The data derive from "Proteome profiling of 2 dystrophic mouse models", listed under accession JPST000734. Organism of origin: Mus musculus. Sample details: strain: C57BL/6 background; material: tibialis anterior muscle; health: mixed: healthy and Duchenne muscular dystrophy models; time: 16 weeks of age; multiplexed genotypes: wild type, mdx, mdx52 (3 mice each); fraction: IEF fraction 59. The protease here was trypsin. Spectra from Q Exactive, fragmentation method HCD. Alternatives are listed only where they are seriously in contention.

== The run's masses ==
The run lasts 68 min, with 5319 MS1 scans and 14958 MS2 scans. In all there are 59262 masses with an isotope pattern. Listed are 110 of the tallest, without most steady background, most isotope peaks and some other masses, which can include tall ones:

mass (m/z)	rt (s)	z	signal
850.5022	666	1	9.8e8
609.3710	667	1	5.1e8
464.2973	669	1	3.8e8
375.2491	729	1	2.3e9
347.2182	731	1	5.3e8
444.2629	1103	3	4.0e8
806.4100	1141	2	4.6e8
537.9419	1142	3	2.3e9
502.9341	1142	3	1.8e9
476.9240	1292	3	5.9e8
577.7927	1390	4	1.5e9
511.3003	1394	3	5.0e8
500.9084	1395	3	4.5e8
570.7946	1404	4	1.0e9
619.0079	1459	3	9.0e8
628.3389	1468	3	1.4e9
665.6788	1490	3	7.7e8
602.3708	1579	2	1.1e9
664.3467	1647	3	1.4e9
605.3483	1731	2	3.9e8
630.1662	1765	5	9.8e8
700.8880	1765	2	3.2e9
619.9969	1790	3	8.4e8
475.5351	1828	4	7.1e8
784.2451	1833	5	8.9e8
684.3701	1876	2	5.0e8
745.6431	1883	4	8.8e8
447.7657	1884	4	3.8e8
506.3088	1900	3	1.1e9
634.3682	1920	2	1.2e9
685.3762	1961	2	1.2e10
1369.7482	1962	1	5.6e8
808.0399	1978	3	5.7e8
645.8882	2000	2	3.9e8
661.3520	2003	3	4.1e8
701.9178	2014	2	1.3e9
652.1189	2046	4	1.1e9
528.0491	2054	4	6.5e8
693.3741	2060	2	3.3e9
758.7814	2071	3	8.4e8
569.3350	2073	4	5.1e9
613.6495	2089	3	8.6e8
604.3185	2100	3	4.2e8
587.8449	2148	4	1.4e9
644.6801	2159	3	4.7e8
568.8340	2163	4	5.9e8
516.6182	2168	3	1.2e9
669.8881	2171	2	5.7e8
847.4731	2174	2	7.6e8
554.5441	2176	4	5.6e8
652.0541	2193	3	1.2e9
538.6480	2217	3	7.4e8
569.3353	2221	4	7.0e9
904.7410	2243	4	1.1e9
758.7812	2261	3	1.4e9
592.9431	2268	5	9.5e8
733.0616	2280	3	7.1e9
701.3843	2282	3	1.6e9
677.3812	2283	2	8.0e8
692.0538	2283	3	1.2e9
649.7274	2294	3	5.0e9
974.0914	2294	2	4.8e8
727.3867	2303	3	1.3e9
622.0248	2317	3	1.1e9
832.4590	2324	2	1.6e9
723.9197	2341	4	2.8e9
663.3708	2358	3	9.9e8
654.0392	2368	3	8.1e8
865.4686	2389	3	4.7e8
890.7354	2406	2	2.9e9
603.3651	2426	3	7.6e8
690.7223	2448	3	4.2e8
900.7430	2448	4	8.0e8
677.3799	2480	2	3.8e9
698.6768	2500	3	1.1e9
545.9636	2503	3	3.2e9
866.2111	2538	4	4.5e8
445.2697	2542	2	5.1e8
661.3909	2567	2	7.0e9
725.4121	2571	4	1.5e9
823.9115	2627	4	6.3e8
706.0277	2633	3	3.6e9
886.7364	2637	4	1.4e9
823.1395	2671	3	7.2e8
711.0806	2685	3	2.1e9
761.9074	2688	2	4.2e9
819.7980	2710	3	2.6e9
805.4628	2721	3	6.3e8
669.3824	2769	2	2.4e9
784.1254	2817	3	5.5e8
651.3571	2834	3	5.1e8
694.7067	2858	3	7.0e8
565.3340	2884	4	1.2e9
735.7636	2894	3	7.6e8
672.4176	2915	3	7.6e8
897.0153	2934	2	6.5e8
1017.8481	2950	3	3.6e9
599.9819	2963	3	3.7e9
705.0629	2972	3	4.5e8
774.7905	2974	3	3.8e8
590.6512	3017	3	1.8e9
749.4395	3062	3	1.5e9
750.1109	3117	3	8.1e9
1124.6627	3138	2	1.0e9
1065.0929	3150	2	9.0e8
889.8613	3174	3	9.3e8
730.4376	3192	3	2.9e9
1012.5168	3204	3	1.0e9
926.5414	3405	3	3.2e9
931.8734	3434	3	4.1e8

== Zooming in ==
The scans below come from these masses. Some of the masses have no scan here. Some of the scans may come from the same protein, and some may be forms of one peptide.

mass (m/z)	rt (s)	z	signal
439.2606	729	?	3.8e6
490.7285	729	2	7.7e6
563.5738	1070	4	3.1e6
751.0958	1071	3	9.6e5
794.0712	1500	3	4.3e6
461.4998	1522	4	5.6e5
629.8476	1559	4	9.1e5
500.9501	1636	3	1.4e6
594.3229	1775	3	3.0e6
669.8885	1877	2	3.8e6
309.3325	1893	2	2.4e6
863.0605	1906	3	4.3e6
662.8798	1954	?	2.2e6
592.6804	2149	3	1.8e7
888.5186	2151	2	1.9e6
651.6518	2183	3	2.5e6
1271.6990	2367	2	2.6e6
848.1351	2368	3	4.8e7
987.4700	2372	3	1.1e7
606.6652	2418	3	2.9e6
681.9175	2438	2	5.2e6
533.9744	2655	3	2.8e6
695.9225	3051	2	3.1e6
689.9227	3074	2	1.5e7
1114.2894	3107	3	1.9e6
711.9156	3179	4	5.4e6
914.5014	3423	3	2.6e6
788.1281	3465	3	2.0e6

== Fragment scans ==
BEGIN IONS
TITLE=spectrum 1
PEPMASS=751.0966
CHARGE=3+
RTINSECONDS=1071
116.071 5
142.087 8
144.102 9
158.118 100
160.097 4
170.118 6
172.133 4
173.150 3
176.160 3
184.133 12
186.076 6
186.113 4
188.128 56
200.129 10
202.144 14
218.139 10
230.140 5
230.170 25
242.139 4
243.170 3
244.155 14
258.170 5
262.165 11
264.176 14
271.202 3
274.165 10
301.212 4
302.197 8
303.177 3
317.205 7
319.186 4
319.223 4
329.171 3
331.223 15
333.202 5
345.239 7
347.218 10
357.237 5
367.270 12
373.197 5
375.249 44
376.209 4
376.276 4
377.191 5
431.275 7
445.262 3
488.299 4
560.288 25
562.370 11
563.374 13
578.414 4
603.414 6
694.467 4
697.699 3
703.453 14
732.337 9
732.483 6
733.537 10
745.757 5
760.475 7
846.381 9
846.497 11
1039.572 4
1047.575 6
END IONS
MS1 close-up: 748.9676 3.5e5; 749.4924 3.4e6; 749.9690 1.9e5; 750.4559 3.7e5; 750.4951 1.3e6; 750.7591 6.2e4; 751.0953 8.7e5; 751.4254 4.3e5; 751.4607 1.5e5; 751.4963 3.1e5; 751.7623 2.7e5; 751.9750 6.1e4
Candidates:
* [TMT6plex]-SQDGN[Deamidated]NAEK[TMT6plex]DK[TMT6plex]K[TMT6plex] (confidence 95%)
From: SH3 and cysteine-rich domain-containing protein 3 (Stac3, Q8BZ71)
Peak annotations:
* 230.17 = tag ion
* 317.21 = b1
* 367.27 = y2(2+)
* 376.28 = y1
* 445.26 = b2
* 560.29 = b3
* 603.41 = y4(2+)
* 703.45 = y6(2+)
* 732.34 = b5
* 733.54 = y2
* 760.48 = y7(2+)
* 846.38 = b6
* 846.50 = y9(2+)

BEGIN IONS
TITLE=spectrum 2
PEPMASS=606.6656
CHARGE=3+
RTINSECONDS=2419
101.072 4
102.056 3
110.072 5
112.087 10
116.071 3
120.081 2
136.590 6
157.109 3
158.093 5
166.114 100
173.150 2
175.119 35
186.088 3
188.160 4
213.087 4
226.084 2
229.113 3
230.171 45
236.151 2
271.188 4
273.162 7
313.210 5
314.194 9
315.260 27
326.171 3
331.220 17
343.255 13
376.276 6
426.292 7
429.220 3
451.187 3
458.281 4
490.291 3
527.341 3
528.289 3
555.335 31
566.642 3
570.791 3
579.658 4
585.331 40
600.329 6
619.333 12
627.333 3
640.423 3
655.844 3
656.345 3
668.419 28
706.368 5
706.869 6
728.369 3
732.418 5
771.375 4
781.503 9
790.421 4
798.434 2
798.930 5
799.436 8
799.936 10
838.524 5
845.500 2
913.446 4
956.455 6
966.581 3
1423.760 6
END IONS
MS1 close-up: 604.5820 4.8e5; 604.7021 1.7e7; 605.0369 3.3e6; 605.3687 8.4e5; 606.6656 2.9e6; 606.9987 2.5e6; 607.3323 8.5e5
Candidates:
* [TMT6plex]-IM[Oxidation]ELLGQNEVDRR (confidence 99%)
From: Uridine-cytidine kinase 1 (Uck1, P52623)
Peak annotations:
* 101.07 = immonium Q
* 102.06 = immonium E
* 112.09 = immonium R-17
* 157.11 = y1-18
* 158.09 = y1-17
* 166.11 = y2(2+)
* 175.12 = y1
* 186.09 = int GQ
* 230.17 = tag ion
* 273.16 = y4(2+)
* 313.21 = y2-18
* 314.19 = y2-17
* 315.26 = a1
* 331.22 = y2
* 343.26 = b1
* 426.29 = b2-64
* 429.22 = y3-17
* 490.29 = b2
* 528.29 = y4-17
* 555.34 = b3-64
* 585.33 = precursor-64(3+)
* 600.33 = y10(2+)
* 619.33 = b3
* 655.84 = y11-18(2+)
* 656.35 = y5-18
* 668.42 = b4-64
* 732.42 = b4
* 771.38 = y6-17
* 781.50 = b5-64
* 838.52 = b6-64
* 845.50 = b5
* 956.46 = y8-17
* 966.58 = b7-64
* 1423.76 = b11-64

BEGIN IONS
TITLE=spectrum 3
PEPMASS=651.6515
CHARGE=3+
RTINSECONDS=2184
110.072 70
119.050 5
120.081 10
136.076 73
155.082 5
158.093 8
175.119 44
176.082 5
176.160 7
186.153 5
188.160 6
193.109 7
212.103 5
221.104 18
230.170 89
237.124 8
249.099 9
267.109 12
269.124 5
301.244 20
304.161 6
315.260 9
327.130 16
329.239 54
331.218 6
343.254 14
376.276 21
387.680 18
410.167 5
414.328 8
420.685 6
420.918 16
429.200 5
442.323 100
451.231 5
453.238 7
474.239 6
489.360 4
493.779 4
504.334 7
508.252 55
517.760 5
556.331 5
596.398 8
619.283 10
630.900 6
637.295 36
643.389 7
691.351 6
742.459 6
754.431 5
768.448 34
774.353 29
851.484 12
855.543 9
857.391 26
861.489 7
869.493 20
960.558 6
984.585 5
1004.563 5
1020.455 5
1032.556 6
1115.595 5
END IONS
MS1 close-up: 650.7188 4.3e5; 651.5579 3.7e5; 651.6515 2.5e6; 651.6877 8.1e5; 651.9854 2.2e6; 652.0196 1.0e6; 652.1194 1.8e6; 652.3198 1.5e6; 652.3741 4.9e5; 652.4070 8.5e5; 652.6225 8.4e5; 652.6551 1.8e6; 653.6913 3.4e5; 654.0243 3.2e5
Candidates:
* [TMT6plex]-VLPGGDTYM[Oxidation]HEGFER (confidence 99%)
From: Anthrax toxin receptor 1 (Antxr1, Q9CZ52)
Peak annotations:
* 110.07 = immonium H
* 120.08 = immonium F
* 136.08 = immonium Y
* 155.08 = int PG
* 158.09 = y1-17
* 175.12 = y1
* 212.10 = int PGG
* 230.17 = tag ion
* 249.10 = int HE-18
* 267.11 = int HE
* 301.24 = a1
* 304.16 = y2
* 327.13 = int PGGD
* 329.24 = b1
* 387.68 = y6(2+)
* 414.33 = a2
* 442.32 = b2
* 451.23 = y3
* 508.25 = y4
* 596.40 = b4
* 619.28 = y5-18
* 637.30 = y5
* 768.45 = b6
* 774.35 = y6
* 851.48 = b7-18
* 857.39 = y7-64
* 869.49 = b7
* 1004.56 = a8
* 1020.46 = y8-64
* 1032.56 = b8
* 1115.60 = b9-64

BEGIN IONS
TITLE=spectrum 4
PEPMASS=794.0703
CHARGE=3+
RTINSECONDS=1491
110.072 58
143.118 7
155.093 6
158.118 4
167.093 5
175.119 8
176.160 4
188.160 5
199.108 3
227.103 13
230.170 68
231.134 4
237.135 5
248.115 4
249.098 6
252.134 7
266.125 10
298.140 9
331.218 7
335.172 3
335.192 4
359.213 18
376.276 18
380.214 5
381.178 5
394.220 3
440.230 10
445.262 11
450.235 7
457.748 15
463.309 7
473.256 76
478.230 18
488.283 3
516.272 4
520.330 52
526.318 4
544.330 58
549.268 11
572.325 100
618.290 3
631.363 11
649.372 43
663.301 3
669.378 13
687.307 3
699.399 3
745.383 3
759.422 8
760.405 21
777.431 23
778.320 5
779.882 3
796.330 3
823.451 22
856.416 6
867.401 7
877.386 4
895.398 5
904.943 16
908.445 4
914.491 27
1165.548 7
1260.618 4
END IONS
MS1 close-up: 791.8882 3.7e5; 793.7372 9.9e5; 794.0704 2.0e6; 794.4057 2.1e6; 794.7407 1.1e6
Candidates:
* [TMT6plex]-ENVPPGPEAC[Carbamidomethyl]SVHQEGSK[TMT6plex] (confidence 99%)
From: LIM domain and actin-binding protein 1 (Lima1, Q9ERG0)
Peak annotations:
* 110.07 = immonium H
* 199.11 = int PE-28
* 227.10 = int PE
* 230.17 = tag ion
* 237.14 = int VH
* 252.13 = int PPG
* 266.13 = int HQ
* 298.14 = int PEA
* 331.22 = a1
* 359.21 = b1
* 376.28 = y1
* 380.21 = y5-18(2+)
* 381.18 = int PGPE
* 445.26 = a2
* 457.75 = y6(2+)
* 463.31 = y2
* 473.26 = b2
* 478.23 = int PPGPE
* 520.33 = y3
* 544.33 = a3
* 549.27 = int PPGPEA
* 572.33 = b3
* 631.36 = y4-18
* 649.37 = y4
* 669.38 = b4
* 759.42 = y5-18
* 760.41 = y5-17
* 777.43 = y5
* 823.45 = b6
* 856.42 = y14(2+)
* 904.94 = y15(2+)
* 914.49 = y6
* 1260.62 = y9

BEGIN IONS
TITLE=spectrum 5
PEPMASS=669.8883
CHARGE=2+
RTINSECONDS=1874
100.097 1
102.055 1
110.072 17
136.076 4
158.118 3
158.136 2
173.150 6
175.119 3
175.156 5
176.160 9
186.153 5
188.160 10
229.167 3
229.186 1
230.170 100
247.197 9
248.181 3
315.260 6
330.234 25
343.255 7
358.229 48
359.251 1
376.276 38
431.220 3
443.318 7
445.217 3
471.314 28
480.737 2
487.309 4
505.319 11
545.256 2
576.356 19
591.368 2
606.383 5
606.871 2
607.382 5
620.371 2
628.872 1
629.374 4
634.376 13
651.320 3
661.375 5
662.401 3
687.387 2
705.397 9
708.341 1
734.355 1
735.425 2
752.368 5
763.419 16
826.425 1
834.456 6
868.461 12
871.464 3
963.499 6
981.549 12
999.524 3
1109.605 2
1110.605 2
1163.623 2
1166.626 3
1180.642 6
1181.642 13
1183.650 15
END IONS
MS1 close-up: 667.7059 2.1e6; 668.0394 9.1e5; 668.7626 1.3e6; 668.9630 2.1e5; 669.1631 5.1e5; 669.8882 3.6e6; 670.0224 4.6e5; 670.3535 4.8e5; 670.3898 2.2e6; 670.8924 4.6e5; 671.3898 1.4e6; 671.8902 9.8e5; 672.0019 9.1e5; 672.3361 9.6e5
Candidates:
* [TMT6plex]-QLYEAEK[TMT6plex] (confidence 99%)
From: RB1-inducible coiled-coil protein 1 (Rb1cc1, Q9ESK9)
Peak annotations:
* 102.06 = immonium E
* 136.08 = immonium Y
* 230.17 = tag ion
* 330.23 = a1
* 358.23 = b1
* 359.25 = y1-17
* 376.28 = y1
* 443.32 = a2
* 471.31 = b2
* 487.31 = y2-18
* 505.32 = y2
* 576.36 = y3
* 606.38 = a3
* 634.38 = b3
* 661.38 = precursor-17(2+)
* 687.39 = y4-18
* 705.40 = y4
* 735.43 = a4
* 763.42 = b4
* 834.46 = b5
* 868.46 = y5
* 963.50 = b6
* 981.55 = y6

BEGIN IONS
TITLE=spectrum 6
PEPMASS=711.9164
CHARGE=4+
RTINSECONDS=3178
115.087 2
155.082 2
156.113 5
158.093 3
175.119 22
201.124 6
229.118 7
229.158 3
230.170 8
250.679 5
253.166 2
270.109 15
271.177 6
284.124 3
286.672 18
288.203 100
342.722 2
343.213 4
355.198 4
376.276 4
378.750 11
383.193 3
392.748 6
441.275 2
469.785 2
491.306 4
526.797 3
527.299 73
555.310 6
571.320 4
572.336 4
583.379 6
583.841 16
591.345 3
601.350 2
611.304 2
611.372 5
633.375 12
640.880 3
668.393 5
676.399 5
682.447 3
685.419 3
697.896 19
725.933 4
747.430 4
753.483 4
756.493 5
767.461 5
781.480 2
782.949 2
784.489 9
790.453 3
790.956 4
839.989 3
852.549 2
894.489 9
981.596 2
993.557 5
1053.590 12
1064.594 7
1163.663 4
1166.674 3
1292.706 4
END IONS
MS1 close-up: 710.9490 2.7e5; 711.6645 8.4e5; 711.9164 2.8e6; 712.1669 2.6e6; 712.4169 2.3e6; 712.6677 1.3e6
Candidates:
* [TMT6plex]-ARDIVPGDIVEVAVGD[Dehydrated]K[TMT6plex]VPADIR (confidence 45%)
* [TMT6plex]-ARDIVPGDIVEVAVGD[Dehydrated]K[TMT6plex]VPADLR (confidence 45%)
From: Sarcoplasmic/endoplasmic reticulum calcium ATPase 1 (Atp2a1, Q8R429) (or a close relative)
Peak annotations, assuming the first:
* 155.08 = int PG
* 158.09 = y1-17
* 175.12 = y1
* 201.12 = int DI-28
* 229.12 = int DI
* 229.16 = b2(2+)
* 230.17 = tag ion
* 270.11 = int PGD
* 271.18 = y2-17
* 284.12 = int PAD
* 286.67 = b3(2+)
* 288.20 = y2
* 343.21 = b4(2+)
* 383.19 = int PGDI
* 392.75 = b5(2+)
* 441.28 = b6(2+)
* 469.79 = b7(2+)
* 527.30 = b8(2+)
* 555.31 = b3-17
* 571.32 = y5
* 572.34 = b3
* 583.84 = b9(2+)
* 591.35 = y9(2+)
* 611.30 = int PGDIVE
* 611.37 = int VGD[Dehydrated]K[TMT6plex]
* 633.38 = b10(2+)
* 640.88 = y10(2+)
* 668.39 = b4-17
* 676.40 = y11(2+)
* 685.42 = b4
* 697.90 = b11(2+)
* 725.93 = y12(2+)
* 747.43 = b12(2+)
* 756.49 = a5
* 767.46 = b5-17
* 782.95 = b13(2+)
* 784.49 = b5
* 790.45 = y13(2+)
* 790.96 = y13(2+) 13C
* 839.99 = y14(2+)
* 1053.59 = b8
* 1166.67 = b9

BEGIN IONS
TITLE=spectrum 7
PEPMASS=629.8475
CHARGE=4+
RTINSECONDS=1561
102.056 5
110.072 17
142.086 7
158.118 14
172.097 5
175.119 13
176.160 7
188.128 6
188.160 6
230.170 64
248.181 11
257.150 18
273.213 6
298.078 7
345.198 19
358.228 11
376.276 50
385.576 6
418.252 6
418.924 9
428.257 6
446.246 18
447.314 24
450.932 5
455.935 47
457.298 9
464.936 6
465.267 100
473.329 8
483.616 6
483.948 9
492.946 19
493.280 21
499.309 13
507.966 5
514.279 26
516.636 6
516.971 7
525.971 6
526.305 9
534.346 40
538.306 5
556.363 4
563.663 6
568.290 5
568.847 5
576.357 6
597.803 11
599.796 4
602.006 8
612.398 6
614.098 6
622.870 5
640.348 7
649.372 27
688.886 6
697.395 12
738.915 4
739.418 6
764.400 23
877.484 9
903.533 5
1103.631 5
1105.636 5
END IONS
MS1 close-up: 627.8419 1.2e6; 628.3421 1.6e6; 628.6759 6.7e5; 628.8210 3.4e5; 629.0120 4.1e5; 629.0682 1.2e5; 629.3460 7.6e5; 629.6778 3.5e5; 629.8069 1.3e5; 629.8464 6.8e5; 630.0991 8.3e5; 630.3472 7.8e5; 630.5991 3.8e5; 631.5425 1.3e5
Candidates:
* [TMT6plex]-DTPPK[TMT6plex]REE[Dehydrated]M[Oxidation]VLDDSAK[TMT6plex] (confidence 45%)
* [TMT6plex]-DTPPK[TMT6plex]RE[Dehydrated]EM[Oxidation]VLDDSAK[TMT6plex] (confidence 45%)
From: Sarcoplasmic/endoplasmic reticulum calcium ATPase 1 (Atp2a1, Q8R429)
Peak annotations, assuming the first:
* 102.06 = immonium E
* 230.17 = tag ion
* 345.20 = b1
* 376.28 = y1
* 418.25 = a2
* 428.26 = b7(3+)
* 446.25 = b2
* 447.31 = y2
* 465.27 = b8(3+)
* 499.31 = b5(2+)
* 514.28 = b9(3+)
* 534.35 = y3
* 568.85 = b6-17(2+)
* 640.35 = b4
* 649.37 = y4
* 688.89 = b8-17(2+)
* 697.40 = b8(2+)
* 764.40 = y5
* 877.48 = y6

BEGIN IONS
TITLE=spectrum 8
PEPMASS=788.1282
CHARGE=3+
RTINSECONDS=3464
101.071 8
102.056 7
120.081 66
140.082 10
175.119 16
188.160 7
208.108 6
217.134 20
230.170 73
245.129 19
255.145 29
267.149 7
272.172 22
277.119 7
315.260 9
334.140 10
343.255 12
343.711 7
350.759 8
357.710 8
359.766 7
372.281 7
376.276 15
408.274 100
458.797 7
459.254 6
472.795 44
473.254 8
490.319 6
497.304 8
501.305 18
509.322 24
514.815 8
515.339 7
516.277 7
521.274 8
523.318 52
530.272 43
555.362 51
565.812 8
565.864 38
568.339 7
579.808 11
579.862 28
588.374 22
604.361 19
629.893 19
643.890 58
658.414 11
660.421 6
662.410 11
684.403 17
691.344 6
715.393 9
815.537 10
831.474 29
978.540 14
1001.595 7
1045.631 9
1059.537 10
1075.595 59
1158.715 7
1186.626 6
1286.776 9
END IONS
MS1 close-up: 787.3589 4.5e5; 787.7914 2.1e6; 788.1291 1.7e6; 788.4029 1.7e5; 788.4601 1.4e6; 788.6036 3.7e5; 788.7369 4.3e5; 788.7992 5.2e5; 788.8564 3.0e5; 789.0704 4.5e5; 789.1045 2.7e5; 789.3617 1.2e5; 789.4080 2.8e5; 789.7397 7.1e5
Candidates:
* [TMT6plex]-LK[TMT6plex]DETLQPFFEGLLPR picked at isotope +1 (confidence 90%)
Peak annotations:
* 101.07 = immonium Q
* 102.06 = immonium E
* 120.08 = immonium F
* 175.12 = y1
* 217.13 = int PF-28
* 230.17 = tag ion
* 245.13 = int PF
* 255.15 = y2-17
* 272.17 = y2
* 277.12 = int FE
* 315.26 = a1
* 334.14 = int FEG
* 343.26 = b1
* 350.76 = b2(2+)
* 408.27 = b3(2+)
* 472.80 = b4(2+)
* 516.28 = y13(3+)
* 523.32 = b5(2+)
* 555.36 = y5
* 579.86 = b6(2+)
* 643.89 = b7(2+)
* 684.40 = y6
* 691.34 = int PFFEGL
* 815.54 = b3
* 831.47 = y7
* 978.54 = y8
* 1045.63 = b5
* 1075.60 = y9
* 1158.72 = b6
* 1186.63 = y10-17
* 1286.78 = b7

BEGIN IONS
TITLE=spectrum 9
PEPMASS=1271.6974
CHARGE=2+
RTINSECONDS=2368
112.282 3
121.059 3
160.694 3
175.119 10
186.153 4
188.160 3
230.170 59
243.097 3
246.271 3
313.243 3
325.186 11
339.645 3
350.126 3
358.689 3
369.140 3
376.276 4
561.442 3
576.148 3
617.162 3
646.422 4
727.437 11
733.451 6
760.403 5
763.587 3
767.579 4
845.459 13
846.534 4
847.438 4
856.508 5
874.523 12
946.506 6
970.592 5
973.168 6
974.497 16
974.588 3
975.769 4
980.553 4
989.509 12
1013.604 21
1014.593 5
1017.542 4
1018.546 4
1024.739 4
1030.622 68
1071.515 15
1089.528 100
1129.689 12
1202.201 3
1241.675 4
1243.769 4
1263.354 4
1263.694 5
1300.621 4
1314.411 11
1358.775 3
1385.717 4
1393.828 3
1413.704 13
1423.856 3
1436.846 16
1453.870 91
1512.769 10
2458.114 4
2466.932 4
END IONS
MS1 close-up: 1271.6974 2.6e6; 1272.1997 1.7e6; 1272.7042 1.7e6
Candidates:
* [TMT6plex]-AASGTK[Succinyl]EDPNLVPSISNK[TMT6plex]R (confidence 90%)
From: Cytochrome c oxidase subunit 5B, mitochondrial (Cox5b, P19536)
Peak annotations:
* 175.12 = y1
* 230.17 = tag ion
* 325.19 = int PNL
* 646.42 = y3
* 727.44 = y11(2+)
* 733.45 = y4
* 845.46 = b6
* 846.53 = y5
* 856.51 = int PSISNK[TMT6plex]
* 946.51 = a7
* 974.50 = b7
* 1013.60 = y7-17
* 1030.62 = y7
* 1071.52 = b8-18
* 1089.53 = b8
* 1129.69 = y8
* 1300.62 = b10
* 1385.72 = a11
* 1413.70 = b11
* 1436.85 = y11-17
* 1453.87 = y11
* 1512.77 = b12

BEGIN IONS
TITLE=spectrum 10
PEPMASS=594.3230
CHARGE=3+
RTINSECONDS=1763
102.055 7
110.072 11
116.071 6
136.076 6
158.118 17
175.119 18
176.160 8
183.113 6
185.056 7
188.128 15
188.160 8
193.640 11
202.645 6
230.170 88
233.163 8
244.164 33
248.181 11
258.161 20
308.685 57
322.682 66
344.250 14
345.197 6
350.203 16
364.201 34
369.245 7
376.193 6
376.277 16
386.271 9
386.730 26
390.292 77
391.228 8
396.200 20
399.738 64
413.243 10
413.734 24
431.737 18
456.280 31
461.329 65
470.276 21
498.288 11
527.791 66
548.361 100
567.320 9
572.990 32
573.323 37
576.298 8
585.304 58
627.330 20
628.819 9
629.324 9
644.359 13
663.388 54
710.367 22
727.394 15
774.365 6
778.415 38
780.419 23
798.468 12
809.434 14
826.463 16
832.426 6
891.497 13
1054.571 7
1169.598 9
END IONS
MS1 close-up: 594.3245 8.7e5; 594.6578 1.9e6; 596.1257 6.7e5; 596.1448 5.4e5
Candidates: no reliable match

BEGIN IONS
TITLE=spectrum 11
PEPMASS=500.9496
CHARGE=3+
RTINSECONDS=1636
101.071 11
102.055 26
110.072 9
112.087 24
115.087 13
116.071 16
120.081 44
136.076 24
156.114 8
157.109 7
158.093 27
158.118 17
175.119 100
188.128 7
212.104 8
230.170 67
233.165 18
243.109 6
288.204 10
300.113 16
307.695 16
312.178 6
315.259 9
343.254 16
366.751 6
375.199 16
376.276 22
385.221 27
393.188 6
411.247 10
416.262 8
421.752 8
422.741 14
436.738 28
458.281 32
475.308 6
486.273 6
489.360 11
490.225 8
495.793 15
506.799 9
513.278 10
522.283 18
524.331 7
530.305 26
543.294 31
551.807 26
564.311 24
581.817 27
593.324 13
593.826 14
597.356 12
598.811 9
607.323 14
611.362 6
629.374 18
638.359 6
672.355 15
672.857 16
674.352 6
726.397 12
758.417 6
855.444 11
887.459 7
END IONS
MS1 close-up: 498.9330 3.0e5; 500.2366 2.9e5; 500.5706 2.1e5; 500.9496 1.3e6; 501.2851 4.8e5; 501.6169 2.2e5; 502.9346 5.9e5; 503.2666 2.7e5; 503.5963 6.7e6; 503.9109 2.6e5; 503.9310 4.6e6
Candidates:
* [TMT6plex]-IDREEVNQLR (confidence 99%)
From: Protocadherin 7 (Pcdh7, A0A0A6YY83)
Peak annotations:
* 101.07 = immonium Q
* 102.06 = immonium E
* 112.09 = immonium R-17
* 157.11 = y1-18
* 158.09 = y1-17
* 175.12 = y1
* 230.17 = tag ion
* 288.20 = y2
* 307.70 = b3(2+)
* 315.26 = a1
* 343.25 = b1
* 416.26 = y3
* 436.74 = b5(2+)
* 458.28 = b2
* 486.27 = b6(2+)
* 513.28 = y4-17
* 522.28 = y8(2+)
* 530.31 = y4
* 543.29 = b7(2+)
* 597.36 = b3-17
* 598.81 = b8-17(2+)
* 607.32 = b8(2+)
* 629.37 = y5
* 726.40 = b4-17
* 758.42 = y6
* 855.44 = b5-17
* 887.46 = y7

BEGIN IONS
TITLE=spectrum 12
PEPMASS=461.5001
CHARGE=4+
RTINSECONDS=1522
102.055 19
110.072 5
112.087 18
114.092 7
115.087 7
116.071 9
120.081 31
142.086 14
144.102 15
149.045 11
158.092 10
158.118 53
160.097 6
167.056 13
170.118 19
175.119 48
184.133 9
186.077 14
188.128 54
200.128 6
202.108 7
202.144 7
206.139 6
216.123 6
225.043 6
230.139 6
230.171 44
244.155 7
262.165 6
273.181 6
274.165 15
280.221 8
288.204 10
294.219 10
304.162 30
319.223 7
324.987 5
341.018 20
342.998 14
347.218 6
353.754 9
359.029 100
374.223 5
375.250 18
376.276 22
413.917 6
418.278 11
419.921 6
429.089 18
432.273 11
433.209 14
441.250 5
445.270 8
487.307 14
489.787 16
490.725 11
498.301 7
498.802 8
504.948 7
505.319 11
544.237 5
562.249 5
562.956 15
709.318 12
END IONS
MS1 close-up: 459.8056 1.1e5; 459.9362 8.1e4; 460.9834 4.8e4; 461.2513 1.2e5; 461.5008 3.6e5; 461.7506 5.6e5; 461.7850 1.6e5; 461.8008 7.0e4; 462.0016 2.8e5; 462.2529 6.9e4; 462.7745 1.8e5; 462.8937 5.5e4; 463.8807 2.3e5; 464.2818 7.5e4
Candidates:
* [TMT6plex]-K[TMT6plex]FEDRFEEER (confidence 99%)
From: Protein FAM13A (Fam13a, Q8BGI4)
Peak annotations:
* 102.06 = immonium E
* 112.09 = immonium R-17
* 120.08 = immonium F
* 158.09 = y1-17
* 175.12 = y1
* 230.17 = tag ion
* 294.22 = b1(2+)
* 304.16 = y2
* 432.27 = b3(2+)
* 433.21 = y3
* 489.79 = b4(2+)
* 490.73 = y7(2+)
* 544.24 = y4-18
* 562.25 = y4
* 709.32 = y5

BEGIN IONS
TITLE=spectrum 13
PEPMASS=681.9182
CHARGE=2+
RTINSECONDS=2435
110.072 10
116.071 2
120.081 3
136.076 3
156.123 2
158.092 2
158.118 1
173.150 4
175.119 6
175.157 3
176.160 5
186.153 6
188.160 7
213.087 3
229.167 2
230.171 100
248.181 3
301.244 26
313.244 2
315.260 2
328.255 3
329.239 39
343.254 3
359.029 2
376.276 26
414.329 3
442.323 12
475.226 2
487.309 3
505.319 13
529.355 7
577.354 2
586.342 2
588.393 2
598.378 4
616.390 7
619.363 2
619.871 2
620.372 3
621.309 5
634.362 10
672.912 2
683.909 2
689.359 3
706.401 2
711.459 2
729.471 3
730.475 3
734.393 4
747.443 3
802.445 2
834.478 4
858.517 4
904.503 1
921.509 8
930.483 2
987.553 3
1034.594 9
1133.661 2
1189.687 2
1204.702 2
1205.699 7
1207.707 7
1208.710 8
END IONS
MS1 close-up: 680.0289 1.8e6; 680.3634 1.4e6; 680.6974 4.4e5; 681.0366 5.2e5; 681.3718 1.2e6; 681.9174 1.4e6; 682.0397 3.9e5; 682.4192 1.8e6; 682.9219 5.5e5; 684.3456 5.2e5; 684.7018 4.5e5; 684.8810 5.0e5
Candidates:
* [TMT6plex]-VISSIEQ[Deamidated]K[TMT6plex] (confidence 95%)
From: 14-3-3 protein gamma (Ywhag, P61982) (or a close relative)
Peak annotations:
* 230.17 = tag ion
* 301.24 = a1
* 329.24 = b1
* 376.28 = y1
* 414.33 = a2
* 442.32 = b2
* 487.31 = y2-18
* 505.32 = y2
* 529.36 = b3
* 588.39 = a4
* 598.38 = b4-18
* 616.39 = b4
* 634.36 = y3
* 672.91 = precursor-18(2+)
* 711.46 = b5-18
* 729.47 = b5
* 747.44 = y4
* 834.48 = y5
* 858.52 = b6
* 921.51 = y6
* 987.55 = b7
* 1034.59 = y7

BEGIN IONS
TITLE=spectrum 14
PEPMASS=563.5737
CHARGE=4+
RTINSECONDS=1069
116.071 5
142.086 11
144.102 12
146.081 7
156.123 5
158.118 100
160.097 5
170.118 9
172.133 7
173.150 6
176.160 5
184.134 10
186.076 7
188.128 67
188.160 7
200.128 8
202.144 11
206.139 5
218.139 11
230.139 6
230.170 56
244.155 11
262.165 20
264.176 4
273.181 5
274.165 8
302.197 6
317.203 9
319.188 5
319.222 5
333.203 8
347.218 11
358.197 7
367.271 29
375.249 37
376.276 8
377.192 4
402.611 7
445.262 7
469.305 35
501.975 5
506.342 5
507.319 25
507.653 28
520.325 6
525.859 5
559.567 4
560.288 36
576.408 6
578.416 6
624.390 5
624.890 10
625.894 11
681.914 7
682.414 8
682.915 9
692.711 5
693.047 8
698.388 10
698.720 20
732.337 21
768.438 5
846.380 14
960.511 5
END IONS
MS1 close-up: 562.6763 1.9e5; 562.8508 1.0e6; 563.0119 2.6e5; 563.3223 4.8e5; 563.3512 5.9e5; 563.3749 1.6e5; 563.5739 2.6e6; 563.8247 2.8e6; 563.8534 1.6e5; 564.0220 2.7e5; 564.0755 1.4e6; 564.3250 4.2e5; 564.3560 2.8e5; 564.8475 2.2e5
Same neutral mass as scan 1, in a different charge state and at about the same time. Recurring here: that scan's b1, b2, b3, b5, b6, y1 and y2(2+).
Candidates:
* [TMT6plex]-SQDGN[Deamidated]NAEK[TMT6plex]DK[TMT6plex]K[TMT6plex] (confidence 95%)
From: SH3 and cysteine-rich domain-containing protein 3 (Stac3, Q8BZ71)
Peak annotations:
* 230.17 = tag ion
* 317.20 = b1
* 367.27 = y2(2+)
* 376.28 = y1
* 402.61 = y4(3+)
* 445.26 = b2
* 469.31 = y6(3+)
* 507.32 = y7(3+)
* 507.65 = y7(3+) 13C
* 560.29 = b3
* 732.34 = b5
* 846.38 = b6

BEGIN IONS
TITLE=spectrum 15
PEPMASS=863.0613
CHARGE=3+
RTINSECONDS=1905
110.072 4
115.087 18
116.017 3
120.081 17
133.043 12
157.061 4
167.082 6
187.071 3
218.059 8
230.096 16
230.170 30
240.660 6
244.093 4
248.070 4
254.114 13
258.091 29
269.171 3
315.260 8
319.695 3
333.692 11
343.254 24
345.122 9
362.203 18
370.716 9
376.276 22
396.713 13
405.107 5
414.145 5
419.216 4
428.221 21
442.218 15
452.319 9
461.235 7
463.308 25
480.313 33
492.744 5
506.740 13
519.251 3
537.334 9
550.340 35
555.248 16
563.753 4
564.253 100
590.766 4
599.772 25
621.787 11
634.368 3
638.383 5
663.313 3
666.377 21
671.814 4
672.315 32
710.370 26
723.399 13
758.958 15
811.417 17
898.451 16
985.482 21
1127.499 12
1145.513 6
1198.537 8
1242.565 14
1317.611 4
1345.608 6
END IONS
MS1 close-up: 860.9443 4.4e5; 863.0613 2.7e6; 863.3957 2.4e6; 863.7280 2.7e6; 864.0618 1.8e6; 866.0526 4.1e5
Candidates:
* [TMT6plex]-LHGEGC[Carbamidomethyl]EDAFPC[Carbamidomethyl]SSTC[Carbamidomethyl]SSK[TMT6plex] (confidence 99%)
From: Inositol polyphosphate-4-phosphatase type I A (Inpp4a, Q9EPW0)
Peak annotations:
* 110.07 = immonium H
* 120.08 = immonium F
* 133.04 = immonium C(cam)
* 187.07 = int GE
* 218.06 = int GC[Carbamidomethyl]
* 230.10 = int PC[Carbamidomethyl]-28
* 230.17 = tag ion
* 240.66 = b2(2+)
* 244.09 = int GEG
* 248.07 = int C[Carbamidomethyl]S
* 258.09 = int PC[Carbamidomethyl]
* 269.17 = b3(2+)
* 315.26 = a1
* 333.69 = b4(2+)
* 343.25 = b1
* 345.12 = int PC[Carbamidomethyl]S
* 362.20 = b5(2+)
* 376.28 = y1
* 405.11 = int C[Carbamidomethyl]ED
* 442.22 = b6(2+)
* 452.32 = a2
* 463.31 = y2
* 480.31 = b2
* 506.74 = b7(2+)
* 537.33 = b3
* 550.34 = y3
* 555.25 = b8-18(2+)
* 564.25 = b8(2+)
* 590.77 = b9-18(2+)
* 599.77 = b9(2+)
* 621.79 = y9(2+)
* 638.38 = a4
* 666.38 = b4
* 710.37 = y4
* 723.40 = b5
* 811.42 = y5
* 898.45 = y6
* 985.48 = y7
* 1127.50 = b8
* 1145.51 = y8
* 1198.54 = b9
* 1242.57 = y9
* 1317.61 = a10
* 1345.61 = b10

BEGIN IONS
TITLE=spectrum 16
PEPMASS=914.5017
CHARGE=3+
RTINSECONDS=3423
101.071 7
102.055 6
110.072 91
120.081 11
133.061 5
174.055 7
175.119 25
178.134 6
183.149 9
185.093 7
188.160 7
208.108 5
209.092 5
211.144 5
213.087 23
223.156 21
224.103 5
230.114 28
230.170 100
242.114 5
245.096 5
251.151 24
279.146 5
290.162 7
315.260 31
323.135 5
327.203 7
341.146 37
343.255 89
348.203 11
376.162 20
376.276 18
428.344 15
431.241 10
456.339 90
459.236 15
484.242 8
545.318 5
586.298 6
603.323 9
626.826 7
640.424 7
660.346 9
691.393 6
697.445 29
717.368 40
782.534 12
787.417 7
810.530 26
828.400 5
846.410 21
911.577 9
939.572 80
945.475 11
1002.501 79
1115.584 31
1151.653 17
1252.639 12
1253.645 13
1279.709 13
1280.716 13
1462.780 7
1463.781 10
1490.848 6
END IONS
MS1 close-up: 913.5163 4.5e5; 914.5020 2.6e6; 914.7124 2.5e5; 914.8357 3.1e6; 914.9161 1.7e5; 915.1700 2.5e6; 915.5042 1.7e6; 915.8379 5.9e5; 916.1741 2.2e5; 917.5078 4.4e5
Candidates:
* [TMT6plex]-LLPSGLEPDQPLHLGVEGGPLW[Dioxidation]R (confidence 90%)
From: Centrosomal protein of 68 kDa (Cep68, Q8C0D9)
Peak annotations:
* 101.07 = immonium Q
* 102.06 = immonium E
* 110.07 = immonium H
* 175.12 = y1
* 183.15 = int LP-28
* 185.09 = int PS
* 211.14 = int LP
* 213.09 = int PD
* 223.16 = int LH-28
* 224.10 = int PSG-18
* 230.17 = tag ion
* 242.11 = int PSG
* 251.15 = int LH
* 315.26 = a1
* 341.15 = int PDQ
* 343.26 = b1
* 348.20 = int PLH
* 376.16 = y2-17
* 428.34 = a2
* 456.34 = b2
* 484.24 = int PSGLE
* 586.30 = y4-17
* 603.32 = y4
* 626.83 = y11(2+)
* 640.42 = b4
* 660.35 = y5
* 697.45 = b5
* 717.37 = y6
* 782.53 = a6
* 787.42 = y14-17(2+)
* 810.53 = b6
* 828.40 = y7-18
* 846.41 = y7
* 911.58 = a7
* 939.57 = b7
* 945.48 = y8
* 1002.50 = y9
* 1115.58 = y10
* 1151.65 = b9
* 1252.64 = y11
* 1253.65 = y11 13C
* 1279.71 = b10
* 1280.72 = b10 13C
* 1462.78 = y13
* 1463.78 = y13 13C

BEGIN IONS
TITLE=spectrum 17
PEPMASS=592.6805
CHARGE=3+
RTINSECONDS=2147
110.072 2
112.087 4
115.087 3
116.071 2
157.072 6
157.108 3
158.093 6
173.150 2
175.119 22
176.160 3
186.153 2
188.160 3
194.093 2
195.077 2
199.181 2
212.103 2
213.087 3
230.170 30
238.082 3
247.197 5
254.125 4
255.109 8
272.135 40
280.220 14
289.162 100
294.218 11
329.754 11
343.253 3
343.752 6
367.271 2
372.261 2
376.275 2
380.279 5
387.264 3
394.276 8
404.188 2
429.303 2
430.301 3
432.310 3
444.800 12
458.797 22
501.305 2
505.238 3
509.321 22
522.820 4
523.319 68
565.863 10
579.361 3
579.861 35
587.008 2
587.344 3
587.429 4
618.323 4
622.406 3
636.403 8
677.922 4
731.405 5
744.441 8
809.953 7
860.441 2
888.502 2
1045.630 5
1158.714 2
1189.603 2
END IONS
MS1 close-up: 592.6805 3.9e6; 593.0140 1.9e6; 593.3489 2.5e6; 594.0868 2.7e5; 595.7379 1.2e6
Candidates:
* [TMT6plex]-K[TMT6plex]VTEELLTDNR (confidence 99%)
From: Signal recognition particle subunit SRP68 (Srp68, Q8BMA6)
Peak annotations:
* 112.09 = immonium R-17
* 157.11 = y1-18
* 158.09 = y1-17
* 175.12 = y1
* 230.17 = tag ion
* 272.14 = y2-17
* 289.16 = y2
* 294.22 = b1(2+)
* 343.75 = b2(2+)
* 394.28 = b3(2+)
* 404.19 = y3
* 458.80 = b4(2+)
* 505.24 = y4
* 523.32 = b5(2+)
* 579.86 = b6(2+)
* 587.01 = precursor-17(3+)
* 587.34 = precursor-17(3+) 13C
* 587.43 = b1
* 618.32 = y5
* 636.40 = b7(2+)
* 677.92 = b8-18(2+)
* 731.41 = y6
* 744.44 = b9(2+)
* 860.44 = y7
* 1045.63 = b5
* 1158.71 = b6
* 1189.60 = y10

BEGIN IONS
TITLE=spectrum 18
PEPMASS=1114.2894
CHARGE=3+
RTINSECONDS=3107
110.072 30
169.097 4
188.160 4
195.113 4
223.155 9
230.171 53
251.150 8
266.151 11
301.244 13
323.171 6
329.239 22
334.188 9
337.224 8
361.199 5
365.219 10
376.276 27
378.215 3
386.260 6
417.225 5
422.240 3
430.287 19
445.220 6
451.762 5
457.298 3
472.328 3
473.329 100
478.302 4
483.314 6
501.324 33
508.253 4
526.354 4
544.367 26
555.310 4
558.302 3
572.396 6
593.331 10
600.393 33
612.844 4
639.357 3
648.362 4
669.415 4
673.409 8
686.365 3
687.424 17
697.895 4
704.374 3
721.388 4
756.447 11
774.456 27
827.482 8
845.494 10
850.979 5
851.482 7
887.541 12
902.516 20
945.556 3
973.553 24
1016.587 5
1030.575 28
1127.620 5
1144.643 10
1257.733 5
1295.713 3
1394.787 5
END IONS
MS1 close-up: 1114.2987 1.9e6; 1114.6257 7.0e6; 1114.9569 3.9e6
Candidates:
* [TMT6plex]-VTAVSSAGAGPPAVLDQPVHIQEITEAPK[TMT6plex] (confidence 99%)
From: Myosin-binding protein H (Mybph, P70402)
Peak annotations:
* 110.07 = immonium H
* 169.10 = int PA
* 195.11 = int PP
* 223.16 = int HI-28
* 230.17 = tag ion
* 251.15 = int HI
* 266.15 = int PPA
* 301.24 = a1
* 323.17 = int AGPP
* 329.24 = b1
* 334.19 = int PVH
* 365.22 = int PPAV
* 376.28 = y1
* 430.29 = b2
* 473.33 = y2
* 478.30 = int PPAVL
* 483.31 = b3-18
* 501.32 = b3
* 508.25 = int HIQE
* 526.35 = y3-18
* 544.37 = y3
* 572.40 = a4
* 593.33 = int PPAVLD
* 600.39 = b4
* 669.42 = b5-18
* 673.41 = y4
* 687.42 = b5
* 697.90 = y10(2+)
* 704.37 = int PVHIQE
* 756.45 = b6-18
* 774.46 = b6
* 827.48 = b7-18
* 845.49 = b7
* 850.98 = y13-18(2+)
* 851.48 = y13-17(2+)
* 887.54 = y6
* 902.52 = b8
* 945.56 = a9
* 973.55 = b9
* 1016.59 = y7
* 1030.58 = b10
* 1127.62 = b11
* 1144.64 = y8
* 1257.73 = y9
* 1295.71 = b13
* 1394.79 = b14

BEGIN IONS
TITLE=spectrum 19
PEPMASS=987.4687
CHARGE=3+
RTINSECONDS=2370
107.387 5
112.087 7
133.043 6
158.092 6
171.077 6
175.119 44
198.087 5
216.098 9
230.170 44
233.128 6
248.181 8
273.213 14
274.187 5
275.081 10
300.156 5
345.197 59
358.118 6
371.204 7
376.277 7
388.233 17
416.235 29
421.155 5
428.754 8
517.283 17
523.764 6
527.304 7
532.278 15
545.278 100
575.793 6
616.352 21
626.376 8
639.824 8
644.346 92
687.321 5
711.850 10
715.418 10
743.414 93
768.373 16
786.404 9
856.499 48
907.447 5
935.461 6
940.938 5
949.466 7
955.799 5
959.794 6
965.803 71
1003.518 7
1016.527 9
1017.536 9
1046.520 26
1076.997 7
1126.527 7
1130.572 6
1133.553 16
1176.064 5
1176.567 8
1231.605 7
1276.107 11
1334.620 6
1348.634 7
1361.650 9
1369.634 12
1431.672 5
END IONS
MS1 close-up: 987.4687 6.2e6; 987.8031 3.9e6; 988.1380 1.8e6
Candidates:
* [TMT6plex]-DAEVVLC[Carbamidomethyl]GGTESM[Oxidation]SQSPYC[Carbamidomethyl]VRNVR picked at isotope +1 (confidence 98%)
From: 3-ketoacyl-CoA thiolase, mitochondrial (Acaa2, Q8BWT1)
Peak annotations:
* 112.09 = immonium R-17
* 133.04 = immonium C(cam)
* 158.09 = y1-17
* 175.12 = y1
* 198.09 = int SQ-18
* 216.10 = int SQ
* 230.17 = tag ion
* 274.19 = y2
* 275.08 = int C[Carbamidomethyl]GG
* 300.16 = int AEV
* 345.20 = b1
* 371.20 = y3-17
* 388.23 = y3
* 416.24 = b2
* 421.16 = int PYC[Carbamidomethyl]
* 517.28 = a3
* 523.76 = y8-17(2+)
* 527.30 = y4-17
* 532.28 = y8(2+)
* 545.28 = b3
* 575.79 = y9(2+)
* 616.35 = a4
* 626.38 = y5-17
* 639.82 = y10(2+)
* 644.35 = b4
* 715.42 = a5
* 743.41 = b5
* 786.40 = y6-17
* 856.50 = b6
* 949.47 = y7-17
* 965.80 = precursor-64(3+)
* 1016.53 = b7
* 1017.54 = b7 13C
* 1046.52 = y8-17
* 1130.57 = b9
* 1133.55 = y9-17
* 1348.63 = y11-17

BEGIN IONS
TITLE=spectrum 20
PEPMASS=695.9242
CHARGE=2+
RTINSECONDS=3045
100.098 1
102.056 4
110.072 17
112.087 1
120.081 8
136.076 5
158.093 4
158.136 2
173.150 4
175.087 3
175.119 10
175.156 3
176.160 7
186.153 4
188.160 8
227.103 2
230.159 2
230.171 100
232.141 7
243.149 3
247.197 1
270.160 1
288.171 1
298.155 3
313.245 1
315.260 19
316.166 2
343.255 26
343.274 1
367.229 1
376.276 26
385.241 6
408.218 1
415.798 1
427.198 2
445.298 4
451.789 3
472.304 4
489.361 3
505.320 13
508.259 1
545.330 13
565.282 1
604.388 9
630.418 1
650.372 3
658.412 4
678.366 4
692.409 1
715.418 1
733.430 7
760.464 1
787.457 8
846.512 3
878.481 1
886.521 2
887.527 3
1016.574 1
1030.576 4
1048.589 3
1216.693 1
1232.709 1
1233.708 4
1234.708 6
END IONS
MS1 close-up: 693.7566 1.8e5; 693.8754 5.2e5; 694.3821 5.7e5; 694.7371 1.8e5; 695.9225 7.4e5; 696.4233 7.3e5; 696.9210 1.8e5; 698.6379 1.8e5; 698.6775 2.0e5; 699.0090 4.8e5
Candidates:
* [TMT6plex]-LW[Oxidation]LEVEK[TMT6plex] (confidence 90%)
From: Myomesin-3 (Myom3, A2ABU4)
Peak annotations:
* 102.06 = immonium E
* 230.17 = tag ion
* 315.26 = a1
* 343.26 = b1
* 376.28 = y1
* 505.32 = y2
* 545.33 = b2
* 604.39 = y3
* 630.42 = a3
* 658.41 = b3
* 715.42 = y4-18
* 733.43 = y4
* 787.46 = b4
* 846.51 = y5
* 886.52 = b5
* 1030.58 = y6-18
* 1048.59 = y6

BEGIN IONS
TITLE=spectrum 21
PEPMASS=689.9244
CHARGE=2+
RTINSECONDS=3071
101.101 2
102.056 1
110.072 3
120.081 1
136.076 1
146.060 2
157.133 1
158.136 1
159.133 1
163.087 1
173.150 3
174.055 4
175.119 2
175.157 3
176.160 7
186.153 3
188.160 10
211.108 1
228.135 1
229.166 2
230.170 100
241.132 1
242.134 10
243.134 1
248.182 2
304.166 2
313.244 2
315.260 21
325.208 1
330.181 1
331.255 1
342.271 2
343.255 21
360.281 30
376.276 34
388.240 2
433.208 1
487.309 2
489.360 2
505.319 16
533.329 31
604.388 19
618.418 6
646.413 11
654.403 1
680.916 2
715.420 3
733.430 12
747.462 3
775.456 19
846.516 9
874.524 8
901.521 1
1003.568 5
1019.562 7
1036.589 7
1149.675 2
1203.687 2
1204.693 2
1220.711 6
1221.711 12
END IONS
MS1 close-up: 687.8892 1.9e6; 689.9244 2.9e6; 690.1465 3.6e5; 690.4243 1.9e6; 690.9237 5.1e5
Relative to scan 20, this peptide measures about 12.00 Da lighter. Recurring here: scan 20's b1, y1, y2, y3, y4 and y5. Moved by the same mass: that scan's b2 to 533.33, b3 to 646.41, b4 to 775.46, b5 to 874.52, y6 to 1036.59.
Candidates:
* [TMT6plex]-LW[Trp->Kynurenin]LEVEK[TMT6plex] (confidence 90%)
From: Myomesin-3 (Myom3, A2ABU4)
Peak annotations:
* 102.06 = immonium E
* 230.17 = tag ion
* 243.13 = int LE
* 304.17 = int W[Trp->Kynurenin]L
* 315.26 = a1
* 343.26 = b1
* 376.28 = y1
* 433.21 = int W[Trp->Kynurenin]LE
* 487.31 = y2-18
* 505.32 = y2
* 533.33 = b2
* 604.39 = y3
* 618.42 = a3
* 646.41 = b3
* 680.92 = precursor-18(2+)
* 715.42 = y4-18
* 733.43 = y4
* 747.46 = a4
* 775.46 = b4
* 846.52 = y5
* 874.52 = b5
* 1003.57 = b6
* 1019.56 = y6-17
* 1036.59 = y6

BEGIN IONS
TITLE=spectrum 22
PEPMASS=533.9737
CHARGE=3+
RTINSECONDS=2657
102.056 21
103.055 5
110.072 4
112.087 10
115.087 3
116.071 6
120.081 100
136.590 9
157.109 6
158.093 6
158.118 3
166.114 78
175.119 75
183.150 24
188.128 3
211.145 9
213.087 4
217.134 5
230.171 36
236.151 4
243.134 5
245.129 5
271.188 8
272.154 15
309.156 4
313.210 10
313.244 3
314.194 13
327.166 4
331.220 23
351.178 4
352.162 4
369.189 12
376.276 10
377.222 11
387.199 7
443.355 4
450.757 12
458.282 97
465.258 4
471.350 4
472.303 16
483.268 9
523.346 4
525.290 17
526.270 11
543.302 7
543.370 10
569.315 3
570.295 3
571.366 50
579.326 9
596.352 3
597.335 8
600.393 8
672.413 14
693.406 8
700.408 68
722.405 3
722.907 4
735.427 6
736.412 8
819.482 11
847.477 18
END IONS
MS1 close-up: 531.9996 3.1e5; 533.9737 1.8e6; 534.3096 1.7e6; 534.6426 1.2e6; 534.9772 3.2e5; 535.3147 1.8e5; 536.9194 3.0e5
Candidates:
* [TMT6plex]-K[Succinyl]IEFPLPDRR (confidence 90%)
From: 26S proteasome regulatory subunit 6B (Psmc4, P54775)
Peak annotations:
* 102.06 = immonium E
* 112.09 = immonium R-17
* 120.08 = immonium F
* 157.11 = y1-18
* 158.09 = y1-17
* 166.11 = y2(2+)
* 175.12 = y1
* 183.15 = int PL-28
* 211.15 = int PL
* 213.09 = int PD
* 217.13 = int FP-28
* 230.17 = tag ion
* 243.13 = int IE
* 245.13 = int FP
* 272.15 = y4(2+)
* 313.21 = y2-18
* 314.19 = y2-17
* 331.22 = y2
* 369.19 = int PDR
* 377.22 = y6(2+)
* 450.76 = y7(2+)
* 458.28 = b1
* 525.29 = y4-18
* 526.27 = y4-17
* 543.30 = y4
* 543.37 = a2
* 571.37 = b2
* 579.33 = int PLPDR
* 672.41 = a3
* 700.41 = b3
* 735.43 = y6-18
* 736.41 = y6-17
* 819.48 = a4
* 847.48 = b4

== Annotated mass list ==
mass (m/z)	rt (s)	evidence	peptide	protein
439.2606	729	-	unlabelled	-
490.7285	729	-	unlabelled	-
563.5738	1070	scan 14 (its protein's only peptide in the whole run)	[TMT6plex]-SQDGN[Deamidated]NAEK[TMT6plex]DK[TMT6plex]K[TMT6plex]	Stac3 (rests on one peptide)
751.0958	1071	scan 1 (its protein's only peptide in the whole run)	[TMT6plex]-SQDGN[Deamidated]NAEK[TMT6plex]DK[TMT6plex]K[TMT6plex]	Stac3 (rests on one peptide)
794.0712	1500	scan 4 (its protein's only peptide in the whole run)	[TMT6plex]-ENVPPGPEAC[Carbamidomethyl]SVHQEGSK[TMT6plex]	Lima1 (rests on one peptide)
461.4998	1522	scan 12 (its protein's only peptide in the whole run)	[TMT6plex]-K[TMT6plex]FEDRFEEER	Fam13a (rests on one peptide)
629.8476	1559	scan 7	[TMT6plex]-DTPPK[TMT6plex]REE[Dehydrated]M[Oxidation]VLDDSAK[TMT6plex] (site uncertain)	Atp2a1
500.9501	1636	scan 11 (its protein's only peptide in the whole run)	[TMT6plex]-IDREEVNQLR	Pcdh7 (rests on one peptide)
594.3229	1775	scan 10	unlabelled	-
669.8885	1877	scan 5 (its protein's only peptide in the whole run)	[TMT6plex]-QLYEAEK[TMT6plex]	Rb1cc1 (rests on one peptide)
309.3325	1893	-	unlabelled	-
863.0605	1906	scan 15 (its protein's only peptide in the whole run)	[TMT6plex]-LHGEGC[Carbamidomethyl]EDAFPC[Carbamidomethyl]SSTC[Carbamidomethyl]SSK[TMT6plex]	Inpp4a (rests on one peptide)
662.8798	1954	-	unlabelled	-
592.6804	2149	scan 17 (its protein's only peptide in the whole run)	[TMT6plex]-K[TMT6plex]VTEELLTDNR	Srp68 (rests on one peptide)
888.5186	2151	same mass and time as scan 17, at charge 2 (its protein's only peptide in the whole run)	[TMT6plex]-K[TMT6plex]VTEELLTDNR	Srp68 (rests on one peptide)
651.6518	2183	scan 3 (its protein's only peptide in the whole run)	[TMT6plex]-VLPGGDTYM[Oxidation]HEGFER	Antxr1 (rests on one peptide)
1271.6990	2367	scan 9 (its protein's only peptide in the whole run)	[TMT6plex]-AASGTK[Succinyl]EDPNLVPSISNK[TMT6plex]R	Cox5b (rests on one peptide)
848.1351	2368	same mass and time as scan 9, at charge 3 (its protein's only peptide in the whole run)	[TMT6plex]-AASGTK[Succinyl]EDPNLVPSISNK[TMT6plex]R	Cox5b (rests on one peptide)
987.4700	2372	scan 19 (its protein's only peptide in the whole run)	[TMT6plex]-DAEVVLC[Carbamidomethyl]GGTESM[Oxidation]SQSPYC[Carbamidomethyl]VRNVR picked at isotope +1	Acaa2 (rests on one peptide)
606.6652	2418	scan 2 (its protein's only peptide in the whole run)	[TMT6plex]-IM[Oxidation]ELLGQNEVDRR	Uck1 (rests on one peptide)
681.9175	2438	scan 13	[TMT6plex]-VISSIEQ[Deamidated]K[TMT6plex]	Ywhag (or a close relative)
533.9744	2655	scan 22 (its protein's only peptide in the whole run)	[TMT6plex]-K[Succinyl]IEFPLPDRR	Psmc4 (rests on one peptide)
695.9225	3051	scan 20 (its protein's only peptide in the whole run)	[TMT6plex]-LW[Oxidation]LEVEK[TMT6plex]	Myom3 (rests on one peptide)
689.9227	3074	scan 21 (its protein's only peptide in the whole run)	[TMT6plex]-LW[Trp->Kynurenin]LEVEK[TMT6plex]	Myom3 (rests on one peptide)
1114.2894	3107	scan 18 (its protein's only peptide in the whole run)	[TMT6plex]-VTAVSSAGAGPPAVLDQPVHIQEITEAPK[TMT6plex]	Mybph (rests on one peptide)
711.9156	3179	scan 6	[TMT6plex]-ARDIVPGDIVEVAVGD[Dehydrated]K[TMT6plex]VPADIR (I or L uncertain)	Atp2a1 (or a close relative)
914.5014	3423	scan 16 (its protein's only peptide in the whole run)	[TMT6plex]-LLPSGLEPDQPLHLGVEGGPLW[Dioxidation]R	Cep68 (rests on one peptide)
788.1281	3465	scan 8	[TMT6plex]-LK[TMT6plex]DETLQPFFEGLLPR picked at isotope +1	-

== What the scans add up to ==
- Scans 6 and 7: 2 peptides of Sarcoplasmic/endoplasmic reticulum calcium ATPase 1 (Atp2a1, Q8R429). These scans cover residues 142-164 and 568-583 of its 994 residues. 1 of the peptides could also come from a close relative.